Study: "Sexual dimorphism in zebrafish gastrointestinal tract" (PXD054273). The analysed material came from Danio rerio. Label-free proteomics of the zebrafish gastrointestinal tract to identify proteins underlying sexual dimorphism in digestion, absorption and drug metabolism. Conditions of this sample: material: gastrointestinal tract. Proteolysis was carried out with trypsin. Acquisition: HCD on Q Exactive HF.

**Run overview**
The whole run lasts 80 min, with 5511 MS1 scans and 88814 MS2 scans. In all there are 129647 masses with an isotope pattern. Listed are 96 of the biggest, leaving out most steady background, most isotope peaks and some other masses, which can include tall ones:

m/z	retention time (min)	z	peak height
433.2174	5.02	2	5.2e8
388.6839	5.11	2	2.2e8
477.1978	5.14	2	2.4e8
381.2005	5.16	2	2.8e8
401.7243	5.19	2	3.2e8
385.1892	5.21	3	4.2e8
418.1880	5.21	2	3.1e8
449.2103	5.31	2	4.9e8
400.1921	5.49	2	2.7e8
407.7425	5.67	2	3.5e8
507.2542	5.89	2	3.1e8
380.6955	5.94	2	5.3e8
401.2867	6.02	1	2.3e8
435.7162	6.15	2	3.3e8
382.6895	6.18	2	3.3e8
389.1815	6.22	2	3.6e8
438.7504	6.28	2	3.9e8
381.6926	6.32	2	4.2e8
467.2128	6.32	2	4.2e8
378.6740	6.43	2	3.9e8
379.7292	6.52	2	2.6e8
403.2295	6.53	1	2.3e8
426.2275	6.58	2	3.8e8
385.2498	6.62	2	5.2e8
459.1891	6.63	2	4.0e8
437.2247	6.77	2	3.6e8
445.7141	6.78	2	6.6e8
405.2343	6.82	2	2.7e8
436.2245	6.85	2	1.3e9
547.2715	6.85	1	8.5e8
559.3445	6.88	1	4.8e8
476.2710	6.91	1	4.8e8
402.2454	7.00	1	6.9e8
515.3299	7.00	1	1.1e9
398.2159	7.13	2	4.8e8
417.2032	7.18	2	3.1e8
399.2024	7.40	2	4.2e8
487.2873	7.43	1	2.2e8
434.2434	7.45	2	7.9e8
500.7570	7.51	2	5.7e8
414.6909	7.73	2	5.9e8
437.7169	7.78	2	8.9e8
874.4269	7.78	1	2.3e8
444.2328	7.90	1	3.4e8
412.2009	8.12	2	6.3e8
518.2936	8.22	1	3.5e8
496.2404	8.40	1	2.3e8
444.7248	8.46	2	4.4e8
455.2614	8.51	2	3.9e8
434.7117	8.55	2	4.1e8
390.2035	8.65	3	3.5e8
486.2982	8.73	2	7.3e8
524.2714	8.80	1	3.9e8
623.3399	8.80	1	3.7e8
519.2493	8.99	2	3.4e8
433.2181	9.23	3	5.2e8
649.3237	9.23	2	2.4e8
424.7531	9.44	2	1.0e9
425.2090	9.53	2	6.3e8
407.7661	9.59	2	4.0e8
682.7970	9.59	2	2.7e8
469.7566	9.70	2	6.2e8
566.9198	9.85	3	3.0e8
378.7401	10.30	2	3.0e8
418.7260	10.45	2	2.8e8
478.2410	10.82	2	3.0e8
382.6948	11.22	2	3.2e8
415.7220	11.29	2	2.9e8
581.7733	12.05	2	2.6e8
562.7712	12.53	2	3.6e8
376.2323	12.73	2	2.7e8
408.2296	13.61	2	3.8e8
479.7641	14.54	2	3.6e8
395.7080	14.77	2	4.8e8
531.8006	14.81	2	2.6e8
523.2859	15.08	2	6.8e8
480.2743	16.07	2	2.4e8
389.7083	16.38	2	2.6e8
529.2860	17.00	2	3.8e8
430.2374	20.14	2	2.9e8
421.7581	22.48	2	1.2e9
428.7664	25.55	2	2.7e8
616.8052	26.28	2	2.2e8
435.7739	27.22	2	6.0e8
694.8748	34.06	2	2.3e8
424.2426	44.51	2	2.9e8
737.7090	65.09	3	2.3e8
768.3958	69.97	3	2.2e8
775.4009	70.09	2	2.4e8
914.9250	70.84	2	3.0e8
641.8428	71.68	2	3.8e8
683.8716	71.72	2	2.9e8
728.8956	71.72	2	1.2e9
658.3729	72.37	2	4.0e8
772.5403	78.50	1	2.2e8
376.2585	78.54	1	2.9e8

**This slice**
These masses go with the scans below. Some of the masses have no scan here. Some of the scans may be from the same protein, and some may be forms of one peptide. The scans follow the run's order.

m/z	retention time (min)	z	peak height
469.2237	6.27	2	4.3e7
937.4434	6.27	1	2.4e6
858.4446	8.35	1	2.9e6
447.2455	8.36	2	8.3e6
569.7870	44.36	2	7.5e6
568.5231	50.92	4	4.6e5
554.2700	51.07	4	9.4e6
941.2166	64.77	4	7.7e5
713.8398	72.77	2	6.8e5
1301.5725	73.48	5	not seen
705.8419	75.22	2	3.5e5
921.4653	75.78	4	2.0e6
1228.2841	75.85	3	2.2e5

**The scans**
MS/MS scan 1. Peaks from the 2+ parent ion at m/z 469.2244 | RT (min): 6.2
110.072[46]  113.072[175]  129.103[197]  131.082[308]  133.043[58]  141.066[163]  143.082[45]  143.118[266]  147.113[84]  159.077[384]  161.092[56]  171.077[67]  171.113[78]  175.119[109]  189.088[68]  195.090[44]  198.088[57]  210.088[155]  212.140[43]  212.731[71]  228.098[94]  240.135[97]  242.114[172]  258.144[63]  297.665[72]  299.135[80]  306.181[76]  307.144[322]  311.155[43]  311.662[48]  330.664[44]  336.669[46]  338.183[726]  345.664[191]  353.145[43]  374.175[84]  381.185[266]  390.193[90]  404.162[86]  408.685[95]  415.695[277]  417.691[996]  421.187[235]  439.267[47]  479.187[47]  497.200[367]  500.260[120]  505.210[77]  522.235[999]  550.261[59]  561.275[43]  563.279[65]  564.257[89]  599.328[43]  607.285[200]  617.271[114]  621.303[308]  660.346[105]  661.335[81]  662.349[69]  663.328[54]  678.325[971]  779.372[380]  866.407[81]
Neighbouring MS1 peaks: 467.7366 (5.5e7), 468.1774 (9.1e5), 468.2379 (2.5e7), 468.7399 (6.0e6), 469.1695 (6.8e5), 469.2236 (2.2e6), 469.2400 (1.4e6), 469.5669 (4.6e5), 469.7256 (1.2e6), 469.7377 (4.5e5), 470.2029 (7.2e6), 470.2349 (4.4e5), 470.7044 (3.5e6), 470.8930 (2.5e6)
Peak annotations:
129.103: y1-H2O+
131.082: a2+
133.043: C(cam) immonium
141.066: b2-H2O+
147.113: y1+
159.077: b2+
161.092: int ST-CO
171.077: int ST-H2O
189.088: int ST
240.135: int TGV-H2O
242.114: b3-H2O+
258.144: int TGV
299.135: b4-H2O+
307.144: y2+
311.155: y5++
330.664: y6-H2O++
381.185: y7-H2O++
390.193: y7++
404.162: y3-NH3+
421.187: y3+
505.210: y4-NH3+
522.235: y4+
621.303: y5+
678.325: y6+
779.372: y7+
866.407: y8+
Top candidate: ASTGVTNC[Carbamidomethyl]K
Confidence: confident
Alternatives: n/a

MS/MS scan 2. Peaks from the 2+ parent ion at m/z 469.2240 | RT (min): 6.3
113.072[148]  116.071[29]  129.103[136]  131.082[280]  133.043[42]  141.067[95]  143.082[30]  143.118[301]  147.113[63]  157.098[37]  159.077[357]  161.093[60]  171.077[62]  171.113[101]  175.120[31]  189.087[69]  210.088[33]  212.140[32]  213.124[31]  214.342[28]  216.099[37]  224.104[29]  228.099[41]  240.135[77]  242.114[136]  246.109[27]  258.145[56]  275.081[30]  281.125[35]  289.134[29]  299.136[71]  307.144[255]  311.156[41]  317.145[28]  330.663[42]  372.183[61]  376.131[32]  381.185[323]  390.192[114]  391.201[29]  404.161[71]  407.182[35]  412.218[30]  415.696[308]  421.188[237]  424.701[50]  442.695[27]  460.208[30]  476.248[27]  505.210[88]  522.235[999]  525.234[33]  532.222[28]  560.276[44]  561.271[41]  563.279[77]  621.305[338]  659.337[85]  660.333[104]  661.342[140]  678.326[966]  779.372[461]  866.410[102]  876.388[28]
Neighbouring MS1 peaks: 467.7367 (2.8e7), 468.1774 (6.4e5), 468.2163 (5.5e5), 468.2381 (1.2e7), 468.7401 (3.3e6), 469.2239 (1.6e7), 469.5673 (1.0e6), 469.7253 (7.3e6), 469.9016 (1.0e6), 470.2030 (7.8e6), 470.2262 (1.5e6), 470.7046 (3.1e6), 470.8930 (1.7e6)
Same precursor as scan 1 and at about the same time. Recurring here: scan 1's y3+, y4+, y5+, y5++, y6+, y7+, y7++ and y8+.
Peak annotations:
129.103: y1-H2O+
131.082: a2+
133.043: C(cam) immonium
141.067: b2-H2O+
147.113: y1+
157.098: int GV
159.077: b2+
161.093: int ST-CO
171.077: int ST-H2O
189.087: int ST
216.099: int TN
228.099: int STG-H2O
240.135: int TGV-H2O
242.114: b3-H2O+
246.109: int STG
258.145: int TGV
275.081: int NC[Carbamidomethyl]
289.134: y2-H2O+
299.136: b4-H2O+
307.144: y2+
311.156: y5++
317.145: b4+
330.663: y6-H2O++
376.131: int TNC[Carbamidomethyl]
381.185: y7-H2O++
390.192: y7++
404.161: y3-NH3+
421.188: y3+
424.701: y8-H2O++
505.210: y4-NH3+
522.235: y4+
621.305: y5+
678.326: y6+
779.372: y7+
866.410: y8+
Top candidate: ASTGVTNC[Carbamidomethyl]K
Confidence: confident
Alternatives: n/a

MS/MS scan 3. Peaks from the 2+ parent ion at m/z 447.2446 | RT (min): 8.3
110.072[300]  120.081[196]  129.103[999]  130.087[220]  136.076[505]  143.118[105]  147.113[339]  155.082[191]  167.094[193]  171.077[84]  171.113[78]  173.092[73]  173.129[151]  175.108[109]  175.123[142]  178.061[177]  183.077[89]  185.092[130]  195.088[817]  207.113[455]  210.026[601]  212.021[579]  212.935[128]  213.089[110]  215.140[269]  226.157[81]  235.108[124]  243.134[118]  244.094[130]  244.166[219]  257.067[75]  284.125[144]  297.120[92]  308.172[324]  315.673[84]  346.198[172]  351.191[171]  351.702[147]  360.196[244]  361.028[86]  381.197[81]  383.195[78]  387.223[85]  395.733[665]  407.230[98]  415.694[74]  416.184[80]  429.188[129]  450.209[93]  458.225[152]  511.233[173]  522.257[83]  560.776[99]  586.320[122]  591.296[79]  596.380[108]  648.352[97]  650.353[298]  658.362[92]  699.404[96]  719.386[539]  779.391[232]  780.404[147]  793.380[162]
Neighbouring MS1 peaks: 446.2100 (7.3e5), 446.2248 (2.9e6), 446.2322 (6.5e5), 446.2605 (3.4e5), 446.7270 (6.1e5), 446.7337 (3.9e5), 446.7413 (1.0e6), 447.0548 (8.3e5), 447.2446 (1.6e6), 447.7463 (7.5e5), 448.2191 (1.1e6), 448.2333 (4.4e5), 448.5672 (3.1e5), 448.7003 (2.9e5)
Peak annotations:
129.103: y1-H2O+
130.087: y1-NH3+
136.076: Y immonium
147.113: y1+
215.140: a2+
226.157: y2-H2O+
243.134: b2+
244.166: y2+
381.197: y6-H2O++
407.230: y3+
522.257: y4+
650.353: y5+
779.391: y6+
Top candidate: LEKDYPK at M+1
Confidence: confident
Alternatives: n/a

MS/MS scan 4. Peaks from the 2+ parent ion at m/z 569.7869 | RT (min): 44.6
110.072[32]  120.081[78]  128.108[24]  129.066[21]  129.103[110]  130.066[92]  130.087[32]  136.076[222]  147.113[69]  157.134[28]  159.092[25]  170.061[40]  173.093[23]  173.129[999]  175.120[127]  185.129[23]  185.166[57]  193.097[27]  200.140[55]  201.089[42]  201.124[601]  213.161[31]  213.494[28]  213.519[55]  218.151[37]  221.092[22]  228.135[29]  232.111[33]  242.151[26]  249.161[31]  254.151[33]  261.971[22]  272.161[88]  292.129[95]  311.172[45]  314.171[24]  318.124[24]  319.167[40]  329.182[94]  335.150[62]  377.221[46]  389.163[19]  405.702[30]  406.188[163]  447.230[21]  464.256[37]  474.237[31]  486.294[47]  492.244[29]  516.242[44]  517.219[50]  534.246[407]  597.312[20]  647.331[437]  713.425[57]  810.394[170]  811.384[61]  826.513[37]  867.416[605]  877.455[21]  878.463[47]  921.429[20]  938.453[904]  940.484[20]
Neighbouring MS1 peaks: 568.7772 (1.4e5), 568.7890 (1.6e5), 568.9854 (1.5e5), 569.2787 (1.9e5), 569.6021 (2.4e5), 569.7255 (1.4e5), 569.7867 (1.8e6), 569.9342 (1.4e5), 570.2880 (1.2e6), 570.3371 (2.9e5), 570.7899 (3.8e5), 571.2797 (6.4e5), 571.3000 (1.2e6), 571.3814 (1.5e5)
Peak annotations:
129.066: int AG
136.076: Y immonium
157.134: int LA-CO
173.129: a2+
175.120: y1+
185.129: int LA
193.097: int GY-CO
201.124: b2+
221.092: int GY
242.151: int IQ
254.151: b3-H2O+
272.161: b3+
292.129: int AGY
311.172: b4-H2O+
318.124: y2-NH3+
329.182: b4+
335.150: y2+
389.163: y3-NH3+
405.702: y6++
406.188: y3+
474.237: b5-H2O+
492.244: b5+
517.219: y4-NH3+
534.246: y4+
647.331: y5+
810.394: y6+
867.416: y7+
921.429: y8-NH3+
938.453: y8+
Top candidate: SLAGYIQAC[Carbamidomethyl]R
Confidence: confident
Alternatives: n/a

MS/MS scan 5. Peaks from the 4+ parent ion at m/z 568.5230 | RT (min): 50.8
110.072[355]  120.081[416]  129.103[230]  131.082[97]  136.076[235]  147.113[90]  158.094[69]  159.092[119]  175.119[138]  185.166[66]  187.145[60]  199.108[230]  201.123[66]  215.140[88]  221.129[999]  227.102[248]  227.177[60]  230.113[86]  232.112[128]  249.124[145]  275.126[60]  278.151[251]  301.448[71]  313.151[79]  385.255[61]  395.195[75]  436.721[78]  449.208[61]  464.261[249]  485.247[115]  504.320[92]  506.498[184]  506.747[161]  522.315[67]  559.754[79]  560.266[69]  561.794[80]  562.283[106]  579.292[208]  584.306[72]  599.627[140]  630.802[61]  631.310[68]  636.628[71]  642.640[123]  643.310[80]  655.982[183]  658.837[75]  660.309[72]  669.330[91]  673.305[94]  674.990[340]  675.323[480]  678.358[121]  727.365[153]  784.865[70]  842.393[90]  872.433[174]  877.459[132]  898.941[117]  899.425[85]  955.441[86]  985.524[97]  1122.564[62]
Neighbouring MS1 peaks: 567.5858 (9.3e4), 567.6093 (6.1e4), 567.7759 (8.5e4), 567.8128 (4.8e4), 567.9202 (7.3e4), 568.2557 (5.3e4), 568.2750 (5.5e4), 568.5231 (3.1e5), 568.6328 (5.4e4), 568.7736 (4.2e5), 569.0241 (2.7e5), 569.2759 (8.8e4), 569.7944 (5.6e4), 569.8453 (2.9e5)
Peak annotations:
110.072: H immonium
120.081: F immonium
158.094: y1-NH3+
175.119: y1+
199.108: int PE-CO
221.129: a2+
227.102: int PE
249.124: b2+
436.721: y8++
464.261: y4+
485.247: y12+++
506.498: y17++++
506.747: y17++++ isotope
561.794: y10++
579.292: y5+
599.627: y15+++
642.640: y16+++
658.837: y11++
674.990: y17+++
675.323: y17+++ isotope
678.358: y6+
727.365: y12++
784.865: y13++
842.393: y14++
872.433: y8+
898.941: y15++
985.524: y9+
Top candidate: TFPELDDHH[Carbamidomethyl]HLGHVDAAFR
Confidence: likely
Alternatives: TFPELDDH[Carbamidomethyl]HHLGHVDAAFR (unlikely)

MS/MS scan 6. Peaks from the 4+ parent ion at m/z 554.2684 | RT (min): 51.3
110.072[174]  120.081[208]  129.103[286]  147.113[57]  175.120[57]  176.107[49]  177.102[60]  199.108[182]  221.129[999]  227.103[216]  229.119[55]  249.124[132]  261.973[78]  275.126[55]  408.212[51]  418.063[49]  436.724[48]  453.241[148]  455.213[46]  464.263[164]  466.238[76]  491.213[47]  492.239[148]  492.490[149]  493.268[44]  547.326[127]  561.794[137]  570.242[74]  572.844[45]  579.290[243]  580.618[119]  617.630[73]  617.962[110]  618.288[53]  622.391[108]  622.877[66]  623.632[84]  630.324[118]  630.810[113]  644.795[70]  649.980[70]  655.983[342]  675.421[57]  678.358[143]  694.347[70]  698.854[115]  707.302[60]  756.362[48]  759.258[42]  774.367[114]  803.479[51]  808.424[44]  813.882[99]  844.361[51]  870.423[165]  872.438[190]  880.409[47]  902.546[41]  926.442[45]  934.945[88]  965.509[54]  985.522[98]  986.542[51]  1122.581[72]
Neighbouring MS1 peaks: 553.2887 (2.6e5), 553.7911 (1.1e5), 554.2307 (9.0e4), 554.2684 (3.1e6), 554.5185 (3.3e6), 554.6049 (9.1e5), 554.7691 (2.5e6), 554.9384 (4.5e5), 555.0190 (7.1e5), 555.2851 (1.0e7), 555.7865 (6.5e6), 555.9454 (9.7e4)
Peak annotations:
110.072: H immonium
120.081: F immonium
175.120: y1+
199.108: int PE-CO
221.129: a2+
227.103: int PE
229.119: int LD
249.124: b2+
275.126: int HH
408.212: y7++
436.724: y8++
455.213: int PELD
464.263: y4+
466.238: y12+++
492.239: y17++++
492.490: y17++++ isotope
493.268: y9++
561.794: y10++
570.242: int PELDD
579.290: y5+
580.618: y15+++
623.632: y16+++
630.324: y11++
655.983: y17+++
678.358: y6+
698.854: y12++
707.302: int PELDDH
756.362: y13++
813.882: y14++
870.423: y15++
872.438: y8+
934.945: y16++
985.522: y9+
1122.581: y10+
Top candidate: TFPELDDHHHLGHVDAAFR
Confidence: confident
Alternatives: n/a

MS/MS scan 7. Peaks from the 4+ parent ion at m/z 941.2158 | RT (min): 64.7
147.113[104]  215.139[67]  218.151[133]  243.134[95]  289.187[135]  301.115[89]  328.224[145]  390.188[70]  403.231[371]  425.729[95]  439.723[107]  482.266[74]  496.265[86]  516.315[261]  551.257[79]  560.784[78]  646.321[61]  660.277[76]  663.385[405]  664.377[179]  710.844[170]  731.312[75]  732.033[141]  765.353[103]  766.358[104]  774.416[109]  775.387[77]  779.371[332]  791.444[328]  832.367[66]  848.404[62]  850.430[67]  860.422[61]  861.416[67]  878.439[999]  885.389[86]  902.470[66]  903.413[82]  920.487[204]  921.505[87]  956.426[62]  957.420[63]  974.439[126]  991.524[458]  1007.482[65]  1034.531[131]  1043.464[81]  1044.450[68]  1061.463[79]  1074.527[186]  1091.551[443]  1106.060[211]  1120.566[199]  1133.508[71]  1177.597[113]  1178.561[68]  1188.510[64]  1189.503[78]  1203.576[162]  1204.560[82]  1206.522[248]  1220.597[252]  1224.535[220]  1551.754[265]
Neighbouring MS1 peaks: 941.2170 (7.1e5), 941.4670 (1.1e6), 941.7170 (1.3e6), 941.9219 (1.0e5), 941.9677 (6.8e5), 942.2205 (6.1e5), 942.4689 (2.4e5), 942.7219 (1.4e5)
Peak annotations:
301.115: int EGN
328.224: int IIT
390.188: b7++
439.723: b8++
496.265: b9++
551.257: b5+
560.784: b10++
646.321: b12++
710.844: b13++
766.358: b14-NH3++
779.371: b7+
848.404: b15++
860.422: b8-H2O+
861.416: b8-NH3+
878.439: b8+
991.524: b9+
1120.566: b10+
1177.597: b11+
1224.535: y11-H2O+
1551.754: y14-H2O+
Top candidate: LGEHNIDVLEGNEQFINAAKIITHPNFNGNTLDN
Confidence: probable
Alternatives: n/a

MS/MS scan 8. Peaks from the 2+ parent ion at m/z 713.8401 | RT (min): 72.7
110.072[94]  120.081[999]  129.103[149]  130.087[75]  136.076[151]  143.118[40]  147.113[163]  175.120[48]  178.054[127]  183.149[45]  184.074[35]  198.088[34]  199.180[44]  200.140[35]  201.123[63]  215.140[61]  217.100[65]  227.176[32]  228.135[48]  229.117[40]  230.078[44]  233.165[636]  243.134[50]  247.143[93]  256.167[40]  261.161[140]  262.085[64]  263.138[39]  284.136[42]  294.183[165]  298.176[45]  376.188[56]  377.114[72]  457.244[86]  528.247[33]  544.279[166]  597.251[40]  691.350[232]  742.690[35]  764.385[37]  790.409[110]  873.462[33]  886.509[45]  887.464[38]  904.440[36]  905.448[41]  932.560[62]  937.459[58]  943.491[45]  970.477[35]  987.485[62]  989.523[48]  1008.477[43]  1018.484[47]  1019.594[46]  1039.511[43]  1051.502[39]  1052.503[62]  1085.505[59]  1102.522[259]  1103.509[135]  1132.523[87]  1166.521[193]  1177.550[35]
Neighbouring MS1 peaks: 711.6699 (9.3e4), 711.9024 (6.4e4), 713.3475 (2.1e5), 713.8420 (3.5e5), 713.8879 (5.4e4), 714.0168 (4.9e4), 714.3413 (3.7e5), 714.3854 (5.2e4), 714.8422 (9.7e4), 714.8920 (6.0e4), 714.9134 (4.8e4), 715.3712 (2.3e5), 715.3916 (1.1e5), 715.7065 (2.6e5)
Peak annotations:
120.081: F immonium
129.103: y1-H2O+
130.087: y1-NH3+
136.076: Y immonium
147.113: y1+
201.123: int LD-CO
229.117: int LD
230.078: int DN
233.165: a2+
247.143: int VF
261.161: b2+
262.085: int NM[Oxidation]
294.183: y2+
376.188: b3+
377.114: int DNM[Oxidation]
457.244: y3+
544.279: y4+
691.350: y5+
790.409: y6+
937.459: y7+
1051.502: y8+
1102.522: y9-CH4SO+
1166.521: y9+
Top candidate: FLDNM[Oxidation]VFSYFK
Confidence: confident
Alternatives: n/a

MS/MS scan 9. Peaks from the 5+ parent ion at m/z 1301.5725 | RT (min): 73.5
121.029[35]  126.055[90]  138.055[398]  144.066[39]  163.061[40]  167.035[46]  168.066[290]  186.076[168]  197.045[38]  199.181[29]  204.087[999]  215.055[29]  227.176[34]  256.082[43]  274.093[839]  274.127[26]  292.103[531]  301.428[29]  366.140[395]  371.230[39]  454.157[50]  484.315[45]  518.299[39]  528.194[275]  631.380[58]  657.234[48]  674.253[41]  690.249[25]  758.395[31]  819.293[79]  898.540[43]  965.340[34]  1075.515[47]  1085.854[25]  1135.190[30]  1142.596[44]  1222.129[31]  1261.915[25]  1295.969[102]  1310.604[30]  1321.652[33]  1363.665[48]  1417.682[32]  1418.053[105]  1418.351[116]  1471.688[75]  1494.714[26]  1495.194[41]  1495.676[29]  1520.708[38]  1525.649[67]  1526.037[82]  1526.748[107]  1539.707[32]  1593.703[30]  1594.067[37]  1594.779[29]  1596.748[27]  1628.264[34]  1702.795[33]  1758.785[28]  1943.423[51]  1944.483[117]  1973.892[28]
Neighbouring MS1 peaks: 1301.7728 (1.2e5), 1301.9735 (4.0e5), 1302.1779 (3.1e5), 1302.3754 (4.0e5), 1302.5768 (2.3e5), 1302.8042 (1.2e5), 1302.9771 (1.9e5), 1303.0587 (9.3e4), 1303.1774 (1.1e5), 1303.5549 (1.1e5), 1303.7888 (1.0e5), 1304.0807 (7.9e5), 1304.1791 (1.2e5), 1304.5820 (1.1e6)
Peak annotations: none made
Top candidate: no reliable match

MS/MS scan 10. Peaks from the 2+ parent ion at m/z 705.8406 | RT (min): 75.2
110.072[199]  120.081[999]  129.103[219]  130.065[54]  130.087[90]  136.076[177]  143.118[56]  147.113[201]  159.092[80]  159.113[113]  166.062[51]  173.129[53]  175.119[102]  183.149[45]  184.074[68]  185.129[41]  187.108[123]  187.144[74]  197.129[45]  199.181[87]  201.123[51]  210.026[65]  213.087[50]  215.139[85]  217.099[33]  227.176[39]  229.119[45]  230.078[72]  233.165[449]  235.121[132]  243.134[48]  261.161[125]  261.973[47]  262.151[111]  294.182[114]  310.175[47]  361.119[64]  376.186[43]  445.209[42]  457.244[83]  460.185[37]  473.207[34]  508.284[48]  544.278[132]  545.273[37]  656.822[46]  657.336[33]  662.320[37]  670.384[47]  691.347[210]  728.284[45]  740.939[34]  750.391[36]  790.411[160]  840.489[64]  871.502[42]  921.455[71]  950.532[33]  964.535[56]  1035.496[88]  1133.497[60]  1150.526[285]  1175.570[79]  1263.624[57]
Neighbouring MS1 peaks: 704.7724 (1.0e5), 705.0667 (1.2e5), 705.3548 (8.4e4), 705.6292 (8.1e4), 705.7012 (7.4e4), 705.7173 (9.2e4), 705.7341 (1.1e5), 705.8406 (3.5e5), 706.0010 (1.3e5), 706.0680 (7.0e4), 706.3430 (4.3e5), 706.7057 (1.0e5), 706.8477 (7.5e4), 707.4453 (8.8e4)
Relative to scan 8, the neutral mass is about 16.00 Da lighter. Recurring here: scan 8's b2+, b3+, y1+, y2+, y3+, y4+, y5+ and y6+. Shifted by that mass: that scan's y7+ to 921.455, y8+ to 1035.496, y9+ to 1150.526.
Peak annotations:
120.081: F immonium
129.103: y1-H2O+
130.087: y1-NH3+
136.076: Y immonium
147.113: y1+
201.123: int LD-CO
229.119: int LD
230.078: int DN
233.165: a2+
261.161: b2+
294.182: y2+
361.119: int DNM
376.186: b3+
457.244: y3+
460.185: int DNMV
473.207: b4-NH3+
544.278: y4+
691.347: y5+
790.411: y6+
921.455: y7+
1035.496: y8+
1133.497: y9-NH3+
1150.526: y9+
Top candidate: FLDNMVFSYFK
Confidence: confident
Alternatives: n/a

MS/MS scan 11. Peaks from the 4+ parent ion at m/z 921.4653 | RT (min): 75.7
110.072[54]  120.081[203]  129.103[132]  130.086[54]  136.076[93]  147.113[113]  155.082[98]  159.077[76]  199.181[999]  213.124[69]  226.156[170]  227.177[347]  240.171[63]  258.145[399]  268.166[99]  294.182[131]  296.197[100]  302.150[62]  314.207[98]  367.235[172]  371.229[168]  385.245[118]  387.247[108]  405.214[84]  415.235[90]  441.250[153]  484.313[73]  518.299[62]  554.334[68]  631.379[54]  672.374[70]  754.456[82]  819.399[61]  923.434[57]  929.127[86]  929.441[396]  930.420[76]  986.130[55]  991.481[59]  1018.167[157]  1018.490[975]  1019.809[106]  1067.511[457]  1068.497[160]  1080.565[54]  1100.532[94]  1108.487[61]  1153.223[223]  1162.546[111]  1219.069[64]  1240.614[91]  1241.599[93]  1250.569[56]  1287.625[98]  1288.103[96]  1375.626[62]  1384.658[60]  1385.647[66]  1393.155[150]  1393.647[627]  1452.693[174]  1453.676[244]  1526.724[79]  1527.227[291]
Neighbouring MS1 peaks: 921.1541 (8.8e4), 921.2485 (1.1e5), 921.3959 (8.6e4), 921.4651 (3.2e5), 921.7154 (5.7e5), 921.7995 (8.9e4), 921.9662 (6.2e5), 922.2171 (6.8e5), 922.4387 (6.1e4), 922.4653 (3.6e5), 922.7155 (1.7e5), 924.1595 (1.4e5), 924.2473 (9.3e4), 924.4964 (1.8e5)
Peak annotations:
110.072: H immonium
120.081: F immonium
129.103: y1-H2O+
130.086: y1-NH3+
147.113: y1+
199.181: a2+
227.177: b2+
258.145: int SAV
268.166: int PGI
294.182: y2+
296.197: b3-H2O+
302.150: int FPG
314.207: b3+
367.235: b4-H2O+
371.229: int ISAV
385.245: b4+
405.214: int SAVF
415.235: int AVFP
441.250: y3+
484.313: b5+
554.334: y4+
631.379: b6+
754.456: y6+
1018.167: y27+++
1080.565: y9+
1240.614: y10+
1384.658: y24-NH3++
1393.155: y24++
1452.693: y12+
1526.724: y27++
Top candidate: LISAVFPGIPDHLDAAVEC[Carbamidomethyl]PKPDC[Carbamidomethyl]PNDTVIFFK
Confidence: probable
Alternatives: n/a

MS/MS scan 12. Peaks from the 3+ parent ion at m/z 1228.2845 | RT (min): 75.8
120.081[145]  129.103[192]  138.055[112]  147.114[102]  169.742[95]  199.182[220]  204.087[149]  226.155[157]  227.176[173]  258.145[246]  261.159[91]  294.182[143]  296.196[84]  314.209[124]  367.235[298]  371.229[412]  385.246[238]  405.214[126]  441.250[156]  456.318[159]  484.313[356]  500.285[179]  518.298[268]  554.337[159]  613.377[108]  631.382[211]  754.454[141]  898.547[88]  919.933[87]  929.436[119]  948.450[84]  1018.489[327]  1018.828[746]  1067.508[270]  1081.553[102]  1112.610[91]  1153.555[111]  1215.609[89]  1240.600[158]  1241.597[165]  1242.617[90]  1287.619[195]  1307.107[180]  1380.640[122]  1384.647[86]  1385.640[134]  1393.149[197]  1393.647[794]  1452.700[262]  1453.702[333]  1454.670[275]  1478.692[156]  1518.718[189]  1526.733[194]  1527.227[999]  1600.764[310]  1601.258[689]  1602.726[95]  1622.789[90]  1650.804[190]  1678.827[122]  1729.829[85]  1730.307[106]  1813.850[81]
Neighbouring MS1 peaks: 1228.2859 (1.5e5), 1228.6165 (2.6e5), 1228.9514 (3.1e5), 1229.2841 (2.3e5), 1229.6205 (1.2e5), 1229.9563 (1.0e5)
Same neutral mass as scan 11, in a different charge state and at about the same time. Shared peaks include that scan's y2+, y3+, y4+, y6+, y10+, y12+, y24++ and y27++.
Peak annotations:
120.081: F immonium
129.103: y1-H2O+
147.114: y1+
199.182: a2+
227.176: b2+
258.145: int SAV
294.182: y2+
296.196: b3-H2O+
314.209: b3+
367.235: b4-H2O+
371.229: int ISAV
385.246: b4+
405.214: int SAVF
441.250: y3+
456.318: a5+
484.313: b5+
554.337: y4+
613.377: b6-H2O+
631.382: b6+
754.454: y6+
898.547: b9+
1240.600: y10+
1241.597: y10+ isotope
1384.647: y24-NH3++
1393.149: y24++
1452.700: y12+
1453.702: y12+ isotope
1526.733: y27++
Top candidate: LISAVFPGIPDHLDAAVEC[Carbamidomethyl]PKPDC[Carbamidomethyl]PNDTVIFFK
Confidence: probable
Alternatives: n/a

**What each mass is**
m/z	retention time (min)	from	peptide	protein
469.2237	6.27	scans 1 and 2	ASTGVTNC[Carbamidomethyl]K	cldn15lb
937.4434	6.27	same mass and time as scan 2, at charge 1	ASTGVTNC[Carbamidomethyl]K	cldn15lb
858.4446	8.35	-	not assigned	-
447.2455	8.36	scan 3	LEKDYPK at M+1	hpx
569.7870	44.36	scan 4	SLAGYIQAC[Carbamidomethyl]R	cldn15lb
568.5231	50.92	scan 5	TFPELDDHH[Carbamidomethyl]HLGHVDAAFR (site uncertain)	hpx
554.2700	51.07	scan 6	TFPELDDHHHLGHVDAAFR	hpx
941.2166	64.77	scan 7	LGEHNIDVLEGNEQFINAAKIITHPNFNGNTLDN	Trypsin (P00761) of Sus scrofa, a contaminant
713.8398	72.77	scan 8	FLDNM[Oxidation]VFSYFK	hpx
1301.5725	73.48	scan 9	not assigned	-
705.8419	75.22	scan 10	FLDNMVFSYFK	hpx
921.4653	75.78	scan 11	LISAVFPGIPDHLDAAVEC[Carbamidomethyl]PKPDC[Carbamidomethyl]PNDTVIFFK	hpx
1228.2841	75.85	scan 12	LISAVFPGIPDHLDAAVEC[Carbamidomethyl]PKPDC[Carbamidomethyl]PNDTVIFFK	hpx

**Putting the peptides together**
- Scans 1, 2 and 4: 2 peptides of Claudin 15-like b isoform X2 (cldn15lb, A0ACD6B7Y4). These scans cover residues 55-63 and 70-79 of its 221 residues.
- Scans 3, 5, 6, 8, 10, 11 and 12: 4 peptides of Hemopexin (hpx, Q6PHG2). These scans cover residues 89-107, 123-133 and 136-175 of its 447 residues.